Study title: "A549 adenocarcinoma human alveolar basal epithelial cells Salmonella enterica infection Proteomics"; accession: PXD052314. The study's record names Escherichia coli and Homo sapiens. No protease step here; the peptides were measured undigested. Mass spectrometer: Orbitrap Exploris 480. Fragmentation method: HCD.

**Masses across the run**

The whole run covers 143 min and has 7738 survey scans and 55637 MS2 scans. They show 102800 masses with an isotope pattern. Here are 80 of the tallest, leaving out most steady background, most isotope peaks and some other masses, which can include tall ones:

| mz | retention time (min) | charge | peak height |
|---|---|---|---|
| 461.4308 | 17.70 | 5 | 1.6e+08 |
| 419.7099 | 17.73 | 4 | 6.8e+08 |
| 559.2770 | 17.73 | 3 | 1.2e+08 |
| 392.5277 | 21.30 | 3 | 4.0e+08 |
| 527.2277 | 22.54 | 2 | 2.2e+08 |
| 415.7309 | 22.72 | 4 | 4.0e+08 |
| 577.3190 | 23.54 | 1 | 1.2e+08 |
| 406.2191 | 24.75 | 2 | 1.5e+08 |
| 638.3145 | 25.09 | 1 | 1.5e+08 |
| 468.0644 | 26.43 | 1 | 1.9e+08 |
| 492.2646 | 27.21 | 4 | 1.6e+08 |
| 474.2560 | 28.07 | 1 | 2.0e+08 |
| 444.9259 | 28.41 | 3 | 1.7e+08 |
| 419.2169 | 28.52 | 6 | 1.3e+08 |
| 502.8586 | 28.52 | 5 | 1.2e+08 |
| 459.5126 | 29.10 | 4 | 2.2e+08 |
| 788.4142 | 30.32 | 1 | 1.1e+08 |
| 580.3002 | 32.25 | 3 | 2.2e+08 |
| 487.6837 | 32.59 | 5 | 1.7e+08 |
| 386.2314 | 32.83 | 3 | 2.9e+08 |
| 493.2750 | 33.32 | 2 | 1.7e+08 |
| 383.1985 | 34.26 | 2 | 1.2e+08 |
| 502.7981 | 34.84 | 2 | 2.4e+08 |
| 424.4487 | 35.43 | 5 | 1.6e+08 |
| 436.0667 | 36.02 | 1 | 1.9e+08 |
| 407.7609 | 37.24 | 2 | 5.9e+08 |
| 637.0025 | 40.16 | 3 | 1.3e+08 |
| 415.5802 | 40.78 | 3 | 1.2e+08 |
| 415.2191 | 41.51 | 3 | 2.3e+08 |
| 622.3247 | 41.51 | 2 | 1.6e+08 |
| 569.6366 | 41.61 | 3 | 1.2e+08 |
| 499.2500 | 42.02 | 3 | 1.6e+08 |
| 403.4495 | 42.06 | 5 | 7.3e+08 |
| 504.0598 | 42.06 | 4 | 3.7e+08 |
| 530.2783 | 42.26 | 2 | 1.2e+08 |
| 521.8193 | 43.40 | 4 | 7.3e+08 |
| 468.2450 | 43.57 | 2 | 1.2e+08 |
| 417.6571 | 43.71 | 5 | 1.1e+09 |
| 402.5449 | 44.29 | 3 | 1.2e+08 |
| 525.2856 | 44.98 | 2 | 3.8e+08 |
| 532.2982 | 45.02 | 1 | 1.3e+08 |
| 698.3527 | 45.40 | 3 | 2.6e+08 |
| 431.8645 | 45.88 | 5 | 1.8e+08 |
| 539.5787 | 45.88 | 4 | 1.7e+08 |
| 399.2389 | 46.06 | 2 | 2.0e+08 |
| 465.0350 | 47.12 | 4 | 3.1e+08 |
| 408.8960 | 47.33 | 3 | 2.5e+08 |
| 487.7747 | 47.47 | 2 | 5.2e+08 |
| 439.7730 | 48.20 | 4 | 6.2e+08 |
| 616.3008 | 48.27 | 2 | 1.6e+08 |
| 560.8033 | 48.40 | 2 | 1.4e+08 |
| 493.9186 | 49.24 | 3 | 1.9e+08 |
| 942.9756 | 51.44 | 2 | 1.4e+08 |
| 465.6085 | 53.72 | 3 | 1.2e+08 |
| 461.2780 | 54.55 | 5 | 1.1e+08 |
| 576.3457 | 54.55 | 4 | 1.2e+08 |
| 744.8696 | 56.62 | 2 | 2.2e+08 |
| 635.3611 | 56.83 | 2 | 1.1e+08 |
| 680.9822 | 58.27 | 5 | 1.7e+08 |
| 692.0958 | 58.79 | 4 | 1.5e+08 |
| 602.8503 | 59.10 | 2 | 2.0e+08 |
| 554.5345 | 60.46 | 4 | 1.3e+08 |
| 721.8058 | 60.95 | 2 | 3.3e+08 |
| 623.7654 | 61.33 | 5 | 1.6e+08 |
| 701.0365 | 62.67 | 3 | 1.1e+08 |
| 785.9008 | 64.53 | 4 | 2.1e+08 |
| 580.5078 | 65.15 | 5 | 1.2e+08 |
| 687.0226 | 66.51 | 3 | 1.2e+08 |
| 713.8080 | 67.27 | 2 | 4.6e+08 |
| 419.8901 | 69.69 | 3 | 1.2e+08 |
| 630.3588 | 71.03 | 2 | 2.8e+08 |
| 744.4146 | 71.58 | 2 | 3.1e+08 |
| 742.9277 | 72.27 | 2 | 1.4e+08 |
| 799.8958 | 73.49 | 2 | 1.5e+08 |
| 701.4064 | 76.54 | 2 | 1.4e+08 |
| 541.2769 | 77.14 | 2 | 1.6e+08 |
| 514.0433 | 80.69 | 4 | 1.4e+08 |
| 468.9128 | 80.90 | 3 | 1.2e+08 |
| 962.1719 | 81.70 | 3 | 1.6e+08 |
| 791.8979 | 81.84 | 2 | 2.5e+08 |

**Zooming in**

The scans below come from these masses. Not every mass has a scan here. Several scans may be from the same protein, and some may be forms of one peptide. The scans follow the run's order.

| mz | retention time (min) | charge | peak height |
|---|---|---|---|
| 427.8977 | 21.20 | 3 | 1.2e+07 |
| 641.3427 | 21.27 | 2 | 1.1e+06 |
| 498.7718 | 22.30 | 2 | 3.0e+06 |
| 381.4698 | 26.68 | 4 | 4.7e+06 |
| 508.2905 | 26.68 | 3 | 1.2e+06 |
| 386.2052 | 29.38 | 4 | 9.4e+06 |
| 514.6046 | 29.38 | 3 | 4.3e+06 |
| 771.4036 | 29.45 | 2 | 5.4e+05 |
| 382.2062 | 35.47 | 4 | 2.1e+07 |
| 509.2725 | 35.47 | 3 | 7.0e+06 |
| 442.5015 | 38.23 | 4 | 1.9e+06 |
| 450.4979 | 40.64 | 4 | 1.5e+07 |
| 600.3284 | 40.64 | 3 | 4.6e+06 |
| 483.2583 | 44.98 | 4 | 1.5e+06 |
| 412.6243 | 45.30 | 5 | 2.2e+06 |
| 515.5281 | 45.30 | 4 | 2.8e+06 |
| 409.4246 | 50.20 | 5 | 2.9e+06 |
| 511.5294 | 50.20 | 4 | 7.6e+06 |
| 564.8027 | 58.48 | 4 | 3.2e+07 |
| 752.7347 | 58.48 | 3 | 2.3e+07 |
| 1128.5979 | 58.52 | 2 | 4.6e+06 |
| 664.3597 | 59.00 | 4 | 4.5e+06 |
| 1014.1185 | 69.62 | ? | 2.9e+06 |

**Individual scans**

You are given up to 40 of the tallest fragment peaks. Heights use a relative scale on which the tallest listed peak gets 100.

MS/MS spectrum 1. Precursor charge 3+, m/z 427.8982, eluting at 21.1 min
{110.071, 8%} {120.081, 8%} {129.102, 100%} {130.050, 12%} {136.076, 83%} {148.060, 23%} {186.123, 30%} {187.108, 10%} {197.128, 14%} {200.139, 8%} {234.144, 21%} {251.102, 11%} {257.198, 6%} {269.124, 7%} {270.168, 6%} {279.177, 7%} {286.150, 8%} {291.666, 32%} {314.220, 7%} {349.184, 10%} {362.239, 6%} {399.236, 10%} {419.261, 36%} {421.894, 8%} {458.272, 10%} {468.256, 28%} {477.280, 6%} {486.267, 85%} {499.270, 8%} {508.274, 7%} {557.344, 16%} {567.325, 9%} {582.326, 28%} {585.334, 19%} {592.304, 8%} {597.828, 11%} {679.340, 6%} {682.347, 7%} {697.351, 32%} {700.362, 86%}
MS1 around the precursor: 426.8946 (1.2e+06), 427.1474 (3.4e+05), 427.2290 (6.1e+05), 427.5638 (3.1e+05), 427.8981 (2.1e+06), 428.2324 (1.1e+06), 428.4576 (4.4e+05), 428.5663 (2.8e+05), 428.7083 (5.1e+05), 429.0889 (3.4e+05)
Explained peaks: b6 at 700.362, b4 at 486.267, immonium Y at 136.076, y4 at 419.261, y5^2 at 291.666, y6 at 697.351, int. GK at 186.123, y5 at 582.326, b4-18 at 468.256, y2 at 234.144, b5 at 585.334, a5 at 557.344, int. YGK at 349.184, b3 at 399.236, int. SV at 187.108, a4 at 458.272, b5-18 at 567.325, precursor-18^3 at 421.894, b2 at 286.150, int. GKK at 314.220, b6-18 at 682.347, b2-17 at 269.124, y3 at 362.239, y6-18 at 679.340, int. YGKK at 477.280, int. KK at 257.198
Best match: ERLSVDYGKKS
Probability correct: 99%
Lower-ranked matches: -
From: Tubulin alpha-1B chain (TUBA1B, P68363) (or a close relative)

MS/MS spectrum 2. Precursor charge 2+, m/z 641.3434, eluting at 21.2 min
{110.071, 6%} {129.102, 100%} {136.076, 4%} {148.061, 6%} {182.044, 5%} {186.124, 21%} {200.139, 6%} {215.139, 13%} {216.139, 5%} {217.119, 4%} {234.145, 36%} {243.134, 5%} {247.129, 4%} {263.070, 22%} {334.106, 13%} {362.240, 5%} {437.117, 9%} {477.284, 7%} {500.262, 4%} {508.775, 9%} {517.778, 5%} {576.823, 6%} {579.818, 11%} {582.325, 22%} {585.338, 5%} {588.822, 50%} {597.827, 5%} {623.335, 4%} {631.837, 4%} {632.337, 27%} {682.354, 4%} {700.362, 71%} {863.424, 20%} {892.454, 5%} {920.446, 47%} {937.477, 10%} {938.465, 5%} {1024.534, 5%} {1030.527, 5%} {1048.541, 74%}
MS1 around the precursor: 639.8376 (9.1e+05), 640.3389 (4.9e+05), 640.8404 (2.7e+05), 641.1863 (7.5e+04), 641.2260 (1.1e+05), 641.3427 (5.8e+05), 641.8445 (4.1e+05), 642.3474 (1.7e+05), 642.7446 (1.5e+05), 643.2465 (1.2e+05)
Same neutral mass as scan 1, at another charge and at about the same time. Recurring here: scan 1's b5, b6, y2, y3 and y5.
Explained peaks: b9 at 1048.541, b6 at 700.362, b10^2 at 588.822, b8 at 920.446, y2 at 234.145, precursor-18^2 at 632.337, y5 at 582.325, int. GK at 186.124, b7 at 863.424, b10-18^2 at 579.818, int. YGKK at 477.284, y10^2 at 576.823, a8 at 892.454, b5 at 585.338, b9-18 at 1030.527, y3 at 362.240, immonium Y at 136.076, b6-18 at 682.354, y2-17 at 217.119
Best match: ERLSVDYGKKS
Probability correct: 98%
Lower-ranked matches: -
From: Tubulin alpha-1B chain (TUBA1B, P68363) (or a close relative)

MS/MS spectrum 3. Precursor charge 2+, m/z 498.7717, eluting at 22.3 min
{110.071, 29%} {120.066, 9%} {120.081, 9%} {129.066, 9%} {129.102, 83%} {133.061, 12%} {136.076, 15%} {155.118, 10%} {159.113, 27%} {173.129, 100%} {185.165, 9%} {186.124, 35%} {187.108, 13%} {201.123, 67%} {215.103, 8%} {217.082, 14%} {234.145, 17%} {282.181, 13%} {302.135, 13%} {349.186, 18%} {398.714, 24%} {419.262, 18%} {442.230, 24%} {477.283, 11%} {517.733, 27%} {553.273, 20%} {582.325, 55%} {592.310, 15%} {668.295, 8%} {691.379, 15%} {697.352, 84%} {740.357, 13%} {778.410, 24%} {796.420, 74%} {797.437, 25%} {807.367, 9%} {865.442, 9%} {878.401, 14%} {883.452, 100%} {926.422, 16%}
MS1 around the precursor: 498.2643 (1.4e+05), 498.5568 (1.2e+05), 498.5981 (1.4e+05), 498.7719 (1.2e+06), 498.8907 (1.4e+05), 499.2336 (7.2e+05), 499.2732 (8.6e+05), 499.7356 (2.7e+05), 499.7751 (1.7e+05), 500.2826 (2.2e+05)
Against scan 1, this peptide measures about 285.14 Da lighter. Shared peaks include that scan's y2, y4, y5 and y6. Moved by the same mass: scan 1's b4 to 201.123 (b2 here).
Explained peaks: a2 at 173.129, y8 at 883.452, y6 at 697.352, y7 at 796.420, b2 at 201.123, y5 at 582.325, int. GK at 186.124, int. SV-28 at 159.113, y7-18 at 778.410, y8^2 at 442.230, y7^2 at 398.714, y4 at 419.262, int. YGK at 349.186, y2 at 234.145, immonium Y at 136.076, int. SV at 187.108, int. SVD at 302.135, b3-18 at 282.181, int. YGKK at 477.283, y8-18 at 865.442, int. VD at 215.103
Best match: LSVDYGKKS
Probability correct: 99%
Lower-ranked matches: -
From: Tubulin alpha-1B chain (TUBA1B, P68363) (or a close relative)

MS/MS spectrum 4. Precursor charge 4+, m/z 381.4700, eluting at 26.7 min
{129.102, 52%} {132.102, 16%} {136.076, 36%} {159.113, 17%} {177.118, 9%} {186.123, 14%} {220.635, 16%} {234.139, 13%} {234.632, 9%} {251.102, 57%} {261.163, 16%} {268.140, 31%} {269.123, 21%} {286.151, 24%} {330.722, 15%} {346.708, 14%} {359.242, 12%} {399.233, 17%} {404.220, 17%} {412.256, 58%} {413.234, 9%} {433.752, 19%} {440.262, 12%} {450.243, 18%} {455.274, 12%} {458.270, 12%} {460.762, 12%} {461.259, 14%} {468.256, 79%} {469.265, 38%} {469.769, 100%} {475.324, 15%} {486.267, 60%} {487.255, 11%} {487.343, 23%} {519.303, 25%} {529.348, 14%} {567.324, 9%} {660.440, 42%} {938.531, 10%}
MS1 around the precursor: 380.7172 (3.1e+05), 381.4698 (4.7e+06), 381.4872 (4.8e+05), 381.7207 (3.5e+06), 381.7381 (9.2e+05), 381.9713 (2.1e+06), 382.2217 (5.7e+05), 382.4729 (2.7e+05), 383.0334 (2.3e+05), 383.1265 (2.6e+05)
Relative to scan 1, the neutral mass is about 241.18 Da heavier. Recurring here: that scan's b2, b3 and b4. Shifted by that mass, divided by the ion's charge: that scan's y2 to 475.324 (y4 here), y4 to 660.440 (y6 here), y5^2 to 412.256 (y7^2 here), y6 to 938.531 (y8 here).
Explained peaks: y8^2 at 469.769, b4-18 at 468.256, b4 at 486.267, y7^2 at 412.256, y6 at 660.440, immonium Y at 136.076, b2-18 at 268.140, y9^2 at 519.303, b2 at 286.151, b2-17 at 269.123, b3 at 399.233, y4^3 at 159.113, y1 at 132.102, y4 at 475.324, y6^2 at 330.722, y8-17^2 at 461.259, int. GK at 186.123, y8-18^2 at 460.762, a4 at 458.270, y8 at 938.531, b4-18^2 at 234.632, b5-18 at 567.324
Best match: ERLSVDYGKKSKL
Probability correct: 99%
Lower-ranked matches: -
From: Tubulin alpha-1B chain (TUBA1B, P68363) (or a close relative)

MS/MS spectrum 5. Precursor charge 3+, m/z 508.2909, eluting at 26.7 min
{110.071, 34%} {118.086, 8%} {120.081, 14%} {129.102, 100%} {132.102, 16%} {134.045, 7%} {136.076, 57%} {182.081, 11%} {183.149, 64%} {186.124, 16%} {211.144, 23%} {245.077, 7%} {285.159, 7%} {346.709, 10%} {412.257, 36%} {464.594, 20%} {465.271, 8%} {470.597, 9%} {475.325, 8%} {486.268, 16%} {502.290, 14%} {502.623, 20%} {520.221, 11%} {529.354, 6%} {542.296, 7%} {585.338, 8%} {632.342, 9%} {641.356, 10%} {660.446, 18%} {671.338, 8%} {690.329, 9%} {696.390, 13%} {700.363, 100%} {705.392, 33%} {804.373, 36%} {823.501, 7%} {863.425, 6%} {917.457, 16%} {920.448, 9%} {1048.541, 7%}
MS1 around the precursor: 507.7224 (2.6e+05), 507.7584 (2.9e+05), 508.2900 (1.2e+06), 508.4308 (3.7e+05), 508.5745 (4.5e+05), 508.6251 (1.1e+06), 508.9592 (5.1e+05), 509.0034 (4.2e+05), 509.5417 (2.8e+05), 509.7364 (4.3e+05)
Same neutral mass as scan 4, at another charge and at about the same time. Shared peaks include that scan's b4, y1, y4, y6 and y7^2.
Explained peaks: b6 at 700.363, immonium Y at 136.076, y7^2 at 412.257, precursor-17^3 at 502.623, y6 at 660.446, int. GK at 186.124, b4 at 486.268, y1 at 132.102, precursor-18^3 at 502.290, b12^2 at 696.390, b8 at 920.448, b11^2 at 632.342, b5 at 585.338, y4 at 475.325, y7 at 823.501, b9 at 1048.541, b7 at 863.425
Best match: ERLSVDYGKKSKL
Probability correct: 99%
Lower-ranked matches: -
From: Tubulin alpha-1B chain (TUBA1B, P68363) (or a close relative)

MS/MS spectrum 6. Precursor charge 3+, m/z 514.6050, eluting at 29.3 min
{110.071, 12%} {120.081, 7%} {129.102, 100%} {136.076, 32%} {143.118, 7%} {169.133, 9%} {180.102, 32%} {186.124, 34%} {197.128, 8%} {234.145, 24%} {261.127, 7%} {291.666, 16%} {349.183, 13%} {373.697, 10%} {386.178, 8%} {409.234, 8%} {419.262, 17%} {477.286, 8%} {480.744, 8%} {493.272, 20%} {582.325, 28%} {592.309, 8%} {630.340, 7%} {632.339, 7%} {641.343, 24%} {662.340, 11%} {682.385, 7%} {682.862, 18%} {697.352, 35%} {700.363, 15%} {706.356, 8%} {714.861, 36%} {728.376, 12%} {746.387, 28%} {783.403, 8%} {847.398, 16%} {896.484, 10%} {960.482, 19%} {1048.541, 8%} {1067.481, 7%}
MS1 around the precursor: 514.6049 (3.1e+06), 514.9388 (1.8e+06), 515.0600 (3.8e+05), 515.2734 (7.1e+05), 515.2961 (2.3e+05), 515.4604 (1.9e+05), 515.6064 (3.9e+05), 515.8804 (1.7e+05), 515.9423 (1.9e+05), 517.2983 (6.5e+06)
Against scan 1, the neutral mass is about 260.12 Da heavier. Recurring here: scan 1's y2, y4, y5, y5^2 and y6. Shifted by that mass: that scan's b4 to 746.387 (b6 here), b6 to 960.482 (b8 here).
Explained peaks: y12^2 at 714.861, y6 at 697.352, int. GK at 186.124, immonium Y at 136.076, b6 at 746.387, y5 at 582.325, y2 at 234.145, y11^2 at 641.343, precursor-64^3 at 493.272, b8 at 960.482, y12-64^2 at 682.862, y4 at 419.262, y5^2 at 291.666, y6^2 at 349.183, b6-18 at 728.376, b8-64 at 896.484, b6^2 at 373.697, b2-64 at 197.128, b8^2 at 480.744, int. YGKK at 477.286, b6-64 at 682.385, b2 at 261.127, y11-18^2 at 632.339
Best match: LM(+15.99)ERLSVDYGKKS
Probability correct: 99%
Lower-ranked matches: -
From: Tubulin alpha-1B chain (TUBA1B, P68363) (or a close relative)

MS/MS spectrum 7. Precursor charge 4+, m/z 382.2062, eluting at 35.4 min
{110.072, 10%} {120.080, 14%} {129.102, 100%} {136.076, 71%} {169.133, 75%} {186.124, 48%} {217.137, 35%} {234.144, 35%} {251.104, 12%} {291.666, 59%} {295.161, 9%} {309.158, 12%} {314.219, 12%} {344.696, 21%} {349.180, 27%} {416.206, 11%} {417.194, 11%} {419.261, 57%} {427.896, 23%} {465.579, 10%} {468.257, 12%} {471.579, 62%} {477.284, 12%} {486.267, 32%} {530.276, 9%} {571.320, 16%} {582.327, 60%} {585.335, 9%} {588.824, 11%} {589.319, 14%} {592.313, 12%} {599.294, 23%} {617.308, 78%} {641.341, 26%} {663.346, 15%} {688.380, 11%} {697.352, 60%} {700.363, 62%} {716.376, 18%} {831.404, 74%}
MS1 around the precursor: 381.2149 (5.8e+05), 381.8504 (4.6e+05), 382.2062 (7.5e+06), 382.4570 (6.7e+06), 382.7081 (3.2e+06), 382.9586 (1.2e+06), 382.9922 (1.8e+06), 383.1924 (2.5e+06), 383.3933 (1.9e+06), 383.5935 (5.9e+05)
Compared with scan 6, the neutral mass is about 16.00 Da lighter. Shared peaks include that scan's y2, y4, y5, y5^2, y6, y6^2 and y11^2.
Explained peaks: immonium Y at 136.076, y12^3 at 471.579, y5 at 582.327, y6 at 697.352, y5^2 at 291.666, y4 at 419.261, int. GK at 186.124, a2 at 217.137, y2 at 234.144, int. ERLS at 486.267, y6^2 at 349.180, y11^2 at 641.341, y11^3 at 427.896, int. YGKK at 477.284, int. GKK at 314.219, int. MER at 417.194, b4 at 530.276
Best match: LMERLSVDYGKKS
Probability correct: 95%
Lower-ranked matches: -
From: Tubulin alpha-1B chain (TUBA1B, P68363) (or a close relative)

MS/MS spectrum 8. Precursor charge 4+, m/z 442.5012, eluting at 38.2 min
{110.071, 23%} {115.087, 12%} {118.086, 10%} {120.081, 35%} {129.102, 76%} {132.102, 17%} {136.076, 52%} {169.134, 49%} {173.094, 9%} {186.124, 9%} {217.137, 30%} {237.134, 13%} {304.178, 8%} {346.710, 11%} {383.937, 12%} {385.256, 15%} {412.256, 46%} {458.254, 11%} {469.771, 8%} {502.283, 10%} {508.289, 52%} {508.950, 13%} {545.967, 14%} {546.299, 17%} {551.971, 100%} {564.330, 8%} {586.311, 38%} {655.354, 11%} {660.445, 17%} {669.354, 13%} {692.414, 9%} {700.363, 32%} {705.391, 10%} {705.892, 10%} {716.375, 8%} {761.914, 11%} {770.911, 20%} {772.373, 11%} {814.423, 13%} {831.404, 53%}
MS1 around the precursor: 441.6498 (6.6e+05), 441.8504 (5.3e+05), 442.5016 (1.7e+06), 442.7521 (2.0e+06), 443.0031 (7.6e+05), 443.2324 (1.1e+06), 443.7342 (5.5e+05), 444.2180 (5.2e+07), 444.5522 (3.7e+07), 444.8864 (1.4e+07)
Compared with scan 7, this peptide measures about 241.18 Da heavier. Moved by the same mass, divided by the ion's charge: scan 7's y4 to 660.445 (y6 here), y5^2 to 412.256 (y7^2 here), y6^2 to 469.771 (y8^2 here), y11^3 to 508.289 (y13^3 here), y12^3 to 551.971 (y14^3 here).
Explained peaks: y14^3 at 551.971, immonium Y at 136.076, y13^3 at 508.289, y7^2 at 412.256, a2 at 217.137, y1 at 132.102, y6 at 660.445, b14^3+i at 546.299, b14^3 at 545.967, y8^2 at 469.771
Best match: LMERLSVDYGKKSKL
Probability correct: 90%
Lower-ranked matches: -
From: Tubulin alpha-1B chain (TUBA1B, P68363) (or a close relative)

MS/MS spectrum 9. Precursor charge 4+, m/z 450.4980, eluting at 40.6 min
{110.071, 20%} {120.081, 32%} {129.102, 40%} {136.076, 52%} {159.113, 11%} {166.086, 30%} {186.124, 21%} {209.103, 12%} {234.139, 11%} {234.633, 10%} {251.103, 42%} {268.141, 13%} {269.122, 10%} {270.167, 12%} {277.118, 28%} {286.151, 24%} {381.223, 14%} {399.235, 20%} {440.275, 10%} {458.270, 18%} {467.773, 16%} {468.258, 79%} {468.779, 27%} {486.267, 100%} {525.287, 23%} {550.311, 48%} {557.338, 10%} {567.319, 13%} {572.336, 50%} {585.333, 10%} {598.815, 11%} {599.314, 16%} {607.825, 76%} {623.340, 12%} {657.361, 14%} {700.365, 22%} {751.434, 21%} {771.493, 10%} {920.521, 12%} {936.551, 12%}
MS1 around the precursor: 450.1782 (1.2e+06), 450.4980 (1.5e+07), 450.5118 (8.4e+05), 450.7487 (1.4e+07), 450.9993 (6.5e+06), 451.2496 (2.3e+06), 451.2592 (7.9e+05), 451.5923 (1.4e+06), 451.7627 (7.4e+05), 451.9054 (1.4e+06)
Compared with scan 4, the neutral mass is about 276.11 Da heavier. Recurring here: that scan's b2, b3 and b4. Moved by the same mass, divided by the ion's charge: scan 4's y4 to 751.434 (y6 here), y6 to 936.551 (y8 here), y6^2 to 468.779 (y8^2 here), y7^2 to 550.311 (y9^2 here), y8^2 to 607.825 (y10^2 here).
Explained peaks: b4 at 486.267, b4-18 at 468.258, y10^2 at 607.825, immonium Y at 136.076, y9^2 at 550.311, immonium F at 120.081, y1 at 166.086, y2-18 at 277.118, y8^2 at 468.779, b2 at 286.151, b6 at 700.365, y6 at 751.434, int. GK at 186.124, b3 at 399.235, a4 at 458.270, y10-17^2 at 599.314, y11^2 at 657.361, b3-18 at 381.223, b2-18 at 268.141, b5-18 at 567.319, y5 at 623.340, y8 at 936.551, y10-18^2 at 598.815, b2-17 at 269.122, b5 at 585.333, a5 at 557.338, b4-18^2 at 234.633
Best match: ERLSVDYGKKSKLEF
Probability correct: 99%
Lower-ranked matches: -
From: Tubulin alpha-1B chain (TUBA1B, P68363) (or a close relative)

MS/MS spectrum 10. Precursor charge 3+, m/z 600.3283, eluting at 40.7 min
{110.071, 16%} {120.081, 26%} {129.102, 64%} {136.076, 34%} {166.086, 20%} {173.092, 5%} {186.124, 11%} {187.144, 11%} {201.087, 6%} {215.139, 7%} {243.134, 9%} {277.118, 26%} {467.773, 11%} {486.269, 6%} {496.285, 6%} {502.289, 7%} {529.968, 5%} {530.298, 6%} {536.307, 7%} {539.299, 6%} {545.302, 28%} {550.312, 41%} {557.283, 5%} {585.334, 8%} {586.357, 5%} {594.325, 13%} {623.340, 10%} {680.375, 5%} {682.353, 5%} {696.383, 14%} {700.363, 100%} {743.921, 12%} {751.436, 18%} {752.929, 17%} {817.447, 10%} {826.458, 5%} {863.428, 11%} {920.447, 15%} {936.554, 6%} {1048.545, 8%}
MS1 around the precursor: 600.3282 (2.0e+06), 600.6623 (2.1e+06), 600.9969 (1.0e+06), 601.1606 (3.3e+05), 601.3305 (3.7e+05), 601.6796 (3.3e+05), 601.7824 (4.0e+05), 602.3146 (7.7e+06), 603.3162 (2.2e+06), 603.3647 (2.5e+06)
Same neutral mass as scan 9, at another charge and at about the same time. Recurring here: that scan's b4, b5, b6, y1, y5, y6, y8 and y9^2.
Explained peaks: b6 at 700.363, y9^2 at 550.312, immonium Y at 136.076, immonium F at 120.081, y2-18 at 277.118, y1 at 166.086, y6 at 751.436, b13^2 at 752.929, b8 at 920.447, b12^2 at 696.383, precursor-18^3 at 594.325, b13-18^2 at 743.921, int. GK at 186.124, b7 at 863.428, b14^2 at 817.447, y5 at 623.340, int. LE at 243.134, b5 at 585.334, b9 at 1048.545, int. LE-28 at 215.139, y4 at 536.307, y8 at 936.554, b4 at 486.269, y14-18^2 at 826.458, b6-18 at 682.353
Best match: ERLSVDYGKKSKLEF
Probability correct: 99%
Lower-ranked matches: -
From: Tubulin alpha-1B chain (TUBA1B, P68363) (or a close relative)

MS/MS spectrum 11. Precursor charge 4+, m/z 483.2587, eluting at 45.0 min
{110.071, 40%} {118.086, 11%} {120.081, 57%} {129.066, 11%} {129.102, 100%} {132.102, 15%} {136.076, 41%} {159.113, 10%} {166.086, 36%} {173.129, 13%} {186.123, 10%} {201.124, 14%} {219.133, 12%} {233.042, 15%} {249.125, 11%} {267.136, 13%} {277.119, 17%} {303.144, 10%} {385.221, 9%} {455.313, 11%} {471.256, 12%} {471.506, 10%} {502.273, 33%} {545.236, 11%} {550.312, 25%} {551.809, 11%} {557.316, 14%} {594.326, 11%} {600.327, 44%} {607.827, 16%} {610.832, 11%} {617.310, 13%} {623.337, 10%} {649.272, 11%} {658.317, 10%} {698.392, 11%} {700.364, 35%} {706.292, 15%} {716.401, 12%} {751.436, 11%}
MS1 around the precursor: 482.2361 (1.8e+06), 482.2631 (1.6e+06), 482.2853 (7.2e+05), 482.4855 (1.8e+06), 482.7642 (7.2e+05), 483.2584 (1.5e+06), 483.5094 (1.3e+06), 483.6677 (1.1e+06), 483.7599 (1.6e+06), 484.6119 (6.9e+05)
Against scan 10, this peptide measures about 131.04 Da heavier. Recurring here: that scan's y1, y5, y6 and y9^2. Shifted by that mass: that scan's b4 to 617.310 (b5 here).
Explained peaks: immonium F at 120.081, y15^3 at 600.327, immonium Y at 136.076, y1 at 166.086, y9^2 at 550.312, y2-18 at 277.119, y10^2 at 607.827, y14^3 at 557.316, b5 at 617.310, y6 at 751.436, y5 at 623.337
Best match: MERLSVDYGKKSKLEF
Probability correct: 99%
Lower-ranked matches: -
From: Tubulin alpha-1B chain (TUBA1B, P68363) (or a close relative)

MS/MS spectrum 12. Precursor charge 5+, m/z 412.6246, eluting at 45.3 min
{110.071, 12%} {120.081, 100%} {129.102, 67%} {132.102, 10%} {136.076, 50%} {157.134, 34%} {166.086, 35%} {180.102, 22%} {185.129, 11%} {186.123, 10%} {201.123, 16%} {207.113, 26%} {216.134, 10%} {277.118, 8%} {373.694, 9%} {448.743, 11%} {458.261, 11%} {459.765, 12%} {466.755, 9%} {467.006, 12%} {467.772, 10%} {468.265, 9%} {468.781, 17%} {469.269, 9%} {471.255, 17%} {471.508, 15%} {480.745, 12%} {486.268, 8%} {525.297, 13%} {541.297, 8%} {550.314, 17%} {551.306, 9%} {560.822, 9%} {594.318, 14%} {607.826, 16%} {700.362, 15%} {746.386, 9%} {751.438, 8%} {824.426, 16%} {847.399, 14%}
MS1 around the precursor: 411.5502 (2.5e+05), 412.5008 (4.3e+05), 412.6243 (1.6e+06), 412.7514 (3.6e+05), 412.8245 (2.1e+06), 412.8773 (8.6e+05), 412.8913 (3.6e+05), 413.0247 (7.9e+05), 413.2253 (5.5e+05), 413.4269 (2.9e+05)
Compared with scan 6, the neutral mass is about 517.29 Da heavier. Recurring here: scan 6's b6, b6^2 and b8^2. Shifted by that mass, divided by the ion's charge: that scan's y2 to 751.438 (y6 here), y5^2 to 550.314 (y9^2 here), y6^2 to 607.826 (y10^2 here).
Explained peaks: immonium F at 120.081, immonium Y at 136.076, y1 at 166.086, y8^2 at 468.781, y9^2 at 550.314, y10^2 at 607.826, int. LS at 201.123, b8^2 at 480.745, int. SKLE at 458.261, int. KS at 216.134, int. GK at 186.123, b6^2 at 373.694, b6 at 746.386, b14^3 at 551.306, y2-18 at 277.118, int. ERLS at 486.268, y6 at 751.438
Best match: LM(+15.99)ERLSVDYGKKSKLEF
Probability correct: 90%
Lower-ranked matches: -
From: Tubulin alpha-1B chain (TUBA1B, P68363) (or a close relative)

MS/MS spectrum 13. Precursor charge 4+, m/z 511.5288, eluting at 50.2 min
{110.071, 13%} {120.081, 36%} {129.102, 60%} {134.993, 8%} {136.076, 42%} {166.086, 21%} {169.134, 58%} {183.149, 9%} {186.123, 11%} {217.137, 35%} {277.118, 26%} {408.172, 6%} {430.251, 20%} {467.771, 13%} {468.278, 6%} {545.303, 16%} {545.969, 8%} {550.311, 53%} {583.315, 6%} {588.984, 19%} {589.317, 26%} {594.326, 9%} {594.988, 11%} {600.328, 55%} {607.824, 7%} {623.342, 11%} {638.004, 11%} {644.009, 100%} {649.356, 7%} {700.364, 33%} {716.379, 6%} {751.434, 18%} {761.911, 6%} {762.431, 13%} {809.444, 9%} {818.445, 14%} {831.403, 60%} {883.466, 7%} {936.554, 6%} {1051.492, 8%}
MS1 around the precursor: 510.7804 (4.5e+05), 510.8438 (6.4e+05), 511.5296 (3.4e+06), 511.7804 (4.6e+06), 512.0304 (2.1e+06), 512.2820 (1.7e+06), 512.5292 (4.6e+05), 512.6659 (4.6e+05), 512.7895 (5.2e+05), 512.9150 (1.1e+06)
Relative to scan 12, the neutral mass is about 16.00 Da lighter. Recurring here: that scan's y1, y6, y9^2 and y10^2. Moved by the same mass, divided by the ion's charge: that scan's b14^3 to 545.969.
Explained peaks: y16^3 at 644.009, y15^3 at 600.328, y9^2 at 550.311, immonium Y at 136.076, immonium F at 120.081, a2 at 217.137, y2-18 at 277.118, y1 at 166.086, y6 at 751.434, b14^2 at 818.445, y5 at 623.342, int. GK at 186.123, b14-18^2 at 809.444, b14^3 at 545.969, y10^2 at 607.824, y8 at 936.554
Best match: LMERLSVDYGKKSKLEF
Probability correct: 99%
Lower-ranked matches: -
From: Tubulin alpha-1B chain (TUBA1B, P68363) (or a close relative)

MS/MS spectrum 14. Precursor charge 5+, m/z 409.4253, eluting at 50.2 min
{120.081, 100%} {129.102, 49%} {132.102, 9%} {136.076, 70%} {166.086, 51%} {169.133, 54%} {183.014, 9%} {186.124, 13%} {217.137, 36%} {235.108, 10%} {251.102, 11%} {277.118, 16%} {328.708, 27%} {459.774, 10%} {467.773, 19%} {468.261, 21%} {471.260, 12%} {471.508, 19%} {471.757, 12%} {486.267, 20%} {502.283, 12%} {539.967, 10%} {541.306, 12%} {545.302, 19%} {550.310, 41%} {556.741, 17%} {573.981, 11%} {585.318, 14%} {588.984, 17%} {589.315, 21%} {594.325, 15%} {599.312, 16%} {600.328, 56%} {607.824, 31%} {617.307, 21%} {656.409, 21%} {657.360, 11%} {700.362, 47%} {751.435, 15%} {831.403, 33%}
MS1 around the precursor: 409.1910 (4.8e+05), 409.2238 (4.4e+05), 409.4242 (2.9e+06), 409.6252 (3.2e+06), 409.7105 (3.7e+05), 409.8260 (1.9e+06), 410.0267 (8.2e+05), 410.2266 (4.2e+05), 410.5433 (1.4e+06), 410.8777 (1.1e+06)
The same neutral mass as scan 13, at another charge and at about the same time. Shared peaks include scan 13's y1, y6, y9^2, y10^2 and y15^3.
Explained peaks: immonium F at 120.081, immonium Y at 136.076, y15^3 at 600.328, y1 at 166.086, y9^2 at 550.310, a2 at 217.137, y10^2 at 607.824, int. ERLS at 486.267, y2-18 at 277.118, y10-17^2 at 599.312, y6 at 751.435, int. GK at 186.124, y9-18^2 at 541.306, y11^2 at 657.360, y8-18^2 at 459.774
Best match: LMERLSVDYGKKSKLEF
Probability correct: 90%
Lower-ranked matches: -
From: Tubulin alpha-1B chain (TUBA1B, P68363) (or a close relative)

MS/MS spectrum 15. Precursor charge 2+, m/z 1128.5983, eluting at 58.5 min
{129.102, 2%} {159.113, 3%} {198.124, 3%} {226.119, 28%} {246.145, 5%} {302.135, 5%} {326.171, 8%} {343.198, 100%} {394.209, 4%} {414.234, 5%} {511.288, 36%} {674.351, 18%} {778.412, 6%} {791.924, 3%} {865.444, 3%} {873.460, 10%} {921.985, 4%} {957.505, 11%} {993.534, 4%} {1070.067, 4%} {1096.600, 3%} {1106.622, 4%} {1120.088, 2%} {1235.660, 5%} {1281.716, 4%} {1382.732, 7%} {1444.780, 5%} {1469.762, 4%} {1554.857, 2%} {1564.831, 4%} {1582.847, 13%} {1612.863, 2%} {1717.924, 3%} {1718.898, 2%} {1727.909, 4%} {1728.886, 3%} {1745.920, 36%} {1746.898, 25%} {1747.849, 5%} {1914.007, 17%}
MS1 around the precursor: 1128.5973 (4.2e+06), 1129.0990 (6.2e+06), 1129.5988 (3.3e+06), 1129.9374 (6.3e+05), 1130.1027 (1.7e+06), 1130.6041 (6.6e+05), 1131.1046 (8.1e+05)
Explained peaks: y3 at 343.198, b15 at 1745.920, y5 at 511.288, int. PQ at 226.119, y6 at 674.351, b17 at 1914.007, b14 at 1582.847, b17^2 at 957.505, b15^2 at 873.460, y3-17 at 326.171, b12 at 1382.732, b7 at 778.412, y4 at 414.234, y2 at 246.145, b11 at 1235.660, b3 at 302.135, b15-18 at 1727.909, b16^2 at 921.985, int. PAPQ at 394.209, b13 at 1469.762, b14-18 at 1564.831, b19^2 at 1070.067, b10 at 1106.622, b9 at 993.534, int. PQ-28 at 198.124, a15 at 1717.924, b15-17 at 1728.886, b14^2 at 791.924, a2 at 159.113, b8 at 865.444, precursor-17^2 at 1120.088, a14 at 1554.857
Best match: SVDYGKKSKLEFSIYPAPQV
Probability correct: 99%
Lower-ranked matches: -
From: Tubulin alpha-1B chain (TUBA1B, P68363) (or a close relative)

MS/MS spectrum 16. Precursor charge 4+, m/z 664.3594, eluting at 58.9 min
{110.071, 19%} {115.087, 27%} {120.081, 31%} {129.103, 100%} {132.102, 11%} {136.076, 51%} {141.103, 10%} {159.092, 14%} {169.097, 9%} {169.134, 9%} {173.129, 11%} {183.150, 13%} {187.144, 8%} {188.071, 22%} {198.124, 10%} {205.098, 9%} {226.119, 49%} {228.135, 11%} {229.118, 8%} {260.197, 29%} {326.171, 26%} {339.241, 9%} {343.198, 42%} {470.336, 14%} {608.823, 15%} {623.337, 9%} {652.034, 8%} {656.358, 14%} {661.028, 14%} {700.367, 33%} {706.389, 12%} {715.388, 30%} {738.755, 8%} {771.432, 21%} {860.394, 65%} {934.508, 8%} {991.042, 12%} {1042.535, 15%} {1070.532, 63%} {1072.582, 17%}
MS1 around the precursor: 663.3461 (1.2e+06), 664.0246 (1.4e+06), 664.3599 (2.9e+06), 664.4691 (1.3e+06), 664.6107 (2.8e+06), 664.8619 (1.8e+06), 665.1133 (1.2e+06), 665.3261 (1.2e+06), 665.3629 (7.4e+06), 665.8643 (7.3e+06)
Relative to scan 15, the neutral mass is about 398.23 Da heavier. The peaks in common include that scan's y3. Moved by the same mass, divided by the ion's charge: scan 15's b3 to 700.367 (b6 here), b14^2 to 991.042 (b17^2 here), b15^2 to 1072.582 (b18^2 here).
Explained peaks: immonium Y at 136.076, y3 at 343.198, b6 at 700.367, immonium F at 120.081, b18^3 at 715.388, y3-17 at 326.171, b18^2 at 1072.582, b17^3 at 661.028, b17^2 at 991.042, y2-18 at 228.135, b16^3 at 623.337, b16^2 at 934.508, y2-17 at 229.118
Best match: ERLSVDYGKKSKLEFSIYPAPQV
Probability correct: 60%
Lower-ranked matches: -
From: Tubulin alpha-1B chain (TUBA1B, P68363) (or a close relative), if the peptide is right

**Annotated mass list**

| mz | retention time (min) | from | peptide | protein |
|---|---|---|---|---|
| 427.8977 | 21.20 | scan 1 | ERLSVDYGKKS | TUBA1B (or a close relative) |
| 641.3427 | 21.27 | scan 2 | ERLSVDYGKKS | TUBA1B (or a close relative) |
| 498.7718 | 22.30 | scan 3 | LSVDYGKKS | TUBA1B (or a close relative) |
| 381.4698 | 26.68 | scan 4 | ERLSVDYGKKSKL | TUBA1B (or a close relative) |
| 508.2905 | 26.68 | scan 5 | ERLSVDYGKKSKL | TUBA1B (or a close relative) |
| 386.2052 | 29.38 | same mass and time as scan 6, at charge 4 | LM(+15.99)ERLSVDYGKKS | TUBA1B (or a close relative) |
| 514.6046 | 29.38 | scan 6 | LM(+15.99)ERLSVDYGKKS | TUBA1B (or a close relative) |
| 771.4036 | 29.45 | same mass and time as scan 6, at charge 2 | LM(+15.99)ERLSVDYGKKS | TUBA1B (or a close relative) |
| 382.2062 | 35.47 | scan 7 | LMERLSVDYGKKS | TUBA1B (or a close relative) |
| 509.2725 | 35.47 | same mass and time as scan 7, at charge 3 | LMERLSVDYGKKS | TUBA1B (or a close relative) |
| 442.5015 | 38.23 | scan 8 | LMERLSVDYGKKSKL | TUBA1B (or a close relative) |
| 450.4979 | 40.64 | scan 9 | ERLSVDYGKKSKLEF | TUBA1B (or a close relative) |
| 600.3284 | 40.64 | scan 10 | ERLSVDYGKKSKLEF | TUBA1B (or a close relative) |
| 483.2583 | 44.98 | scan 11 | MERLSVDYGKKSKLEF | TUBA1B (or a close relative) |
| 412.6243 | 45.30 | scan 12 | LM(+15.99)ERLSVDYGKKSKLEF | TUBA1B (or a close relative) |
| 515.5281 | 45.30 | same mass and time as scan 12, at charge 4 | LM(+15.99)ERLSVDYGKKSKLEF | TUBA1B (or a close relative) |
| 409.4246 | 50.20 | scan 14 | LMERLSVDYGKKSKLEF | TUBA1B (or a close relative) |
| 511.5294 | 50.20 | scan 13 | LMERLSVDYGKKSKLEF | TUBA1B (or a close relative) |
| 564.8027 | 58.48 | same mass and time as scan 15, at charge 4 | SVDYGKKSKLEFSIYPAPQV | TUBA1B (or a close relative) |
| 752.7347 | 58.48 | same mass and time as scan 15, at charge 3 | SVDYGKKSKLEFSIYPAPQV | TUBA1B (or a close relative) |
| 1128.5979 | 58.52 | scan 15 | SVDYGKKSKLEFSIYPAPQV | TUBA1B (or a close relative) |
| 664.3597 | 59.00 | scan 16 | ERLSVDYGKKSKLEFSIYPAPQV (uncertain) | TUBA1B (or a close relative), if the peptide is right |
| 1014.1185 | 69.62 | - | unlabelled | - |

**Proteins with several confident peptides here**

- Scans 1, 2, 3, 4, 5, 6, 7, 8, 9, 10, 11, 12, 13, 14 and 15: 9 peptides of Tubulin alpha-1B chain (TUBA1B, P68363). These scans cover residues 153-177 of its 451 residues. Each could also come from a close relative. Scan 16 may belong here too.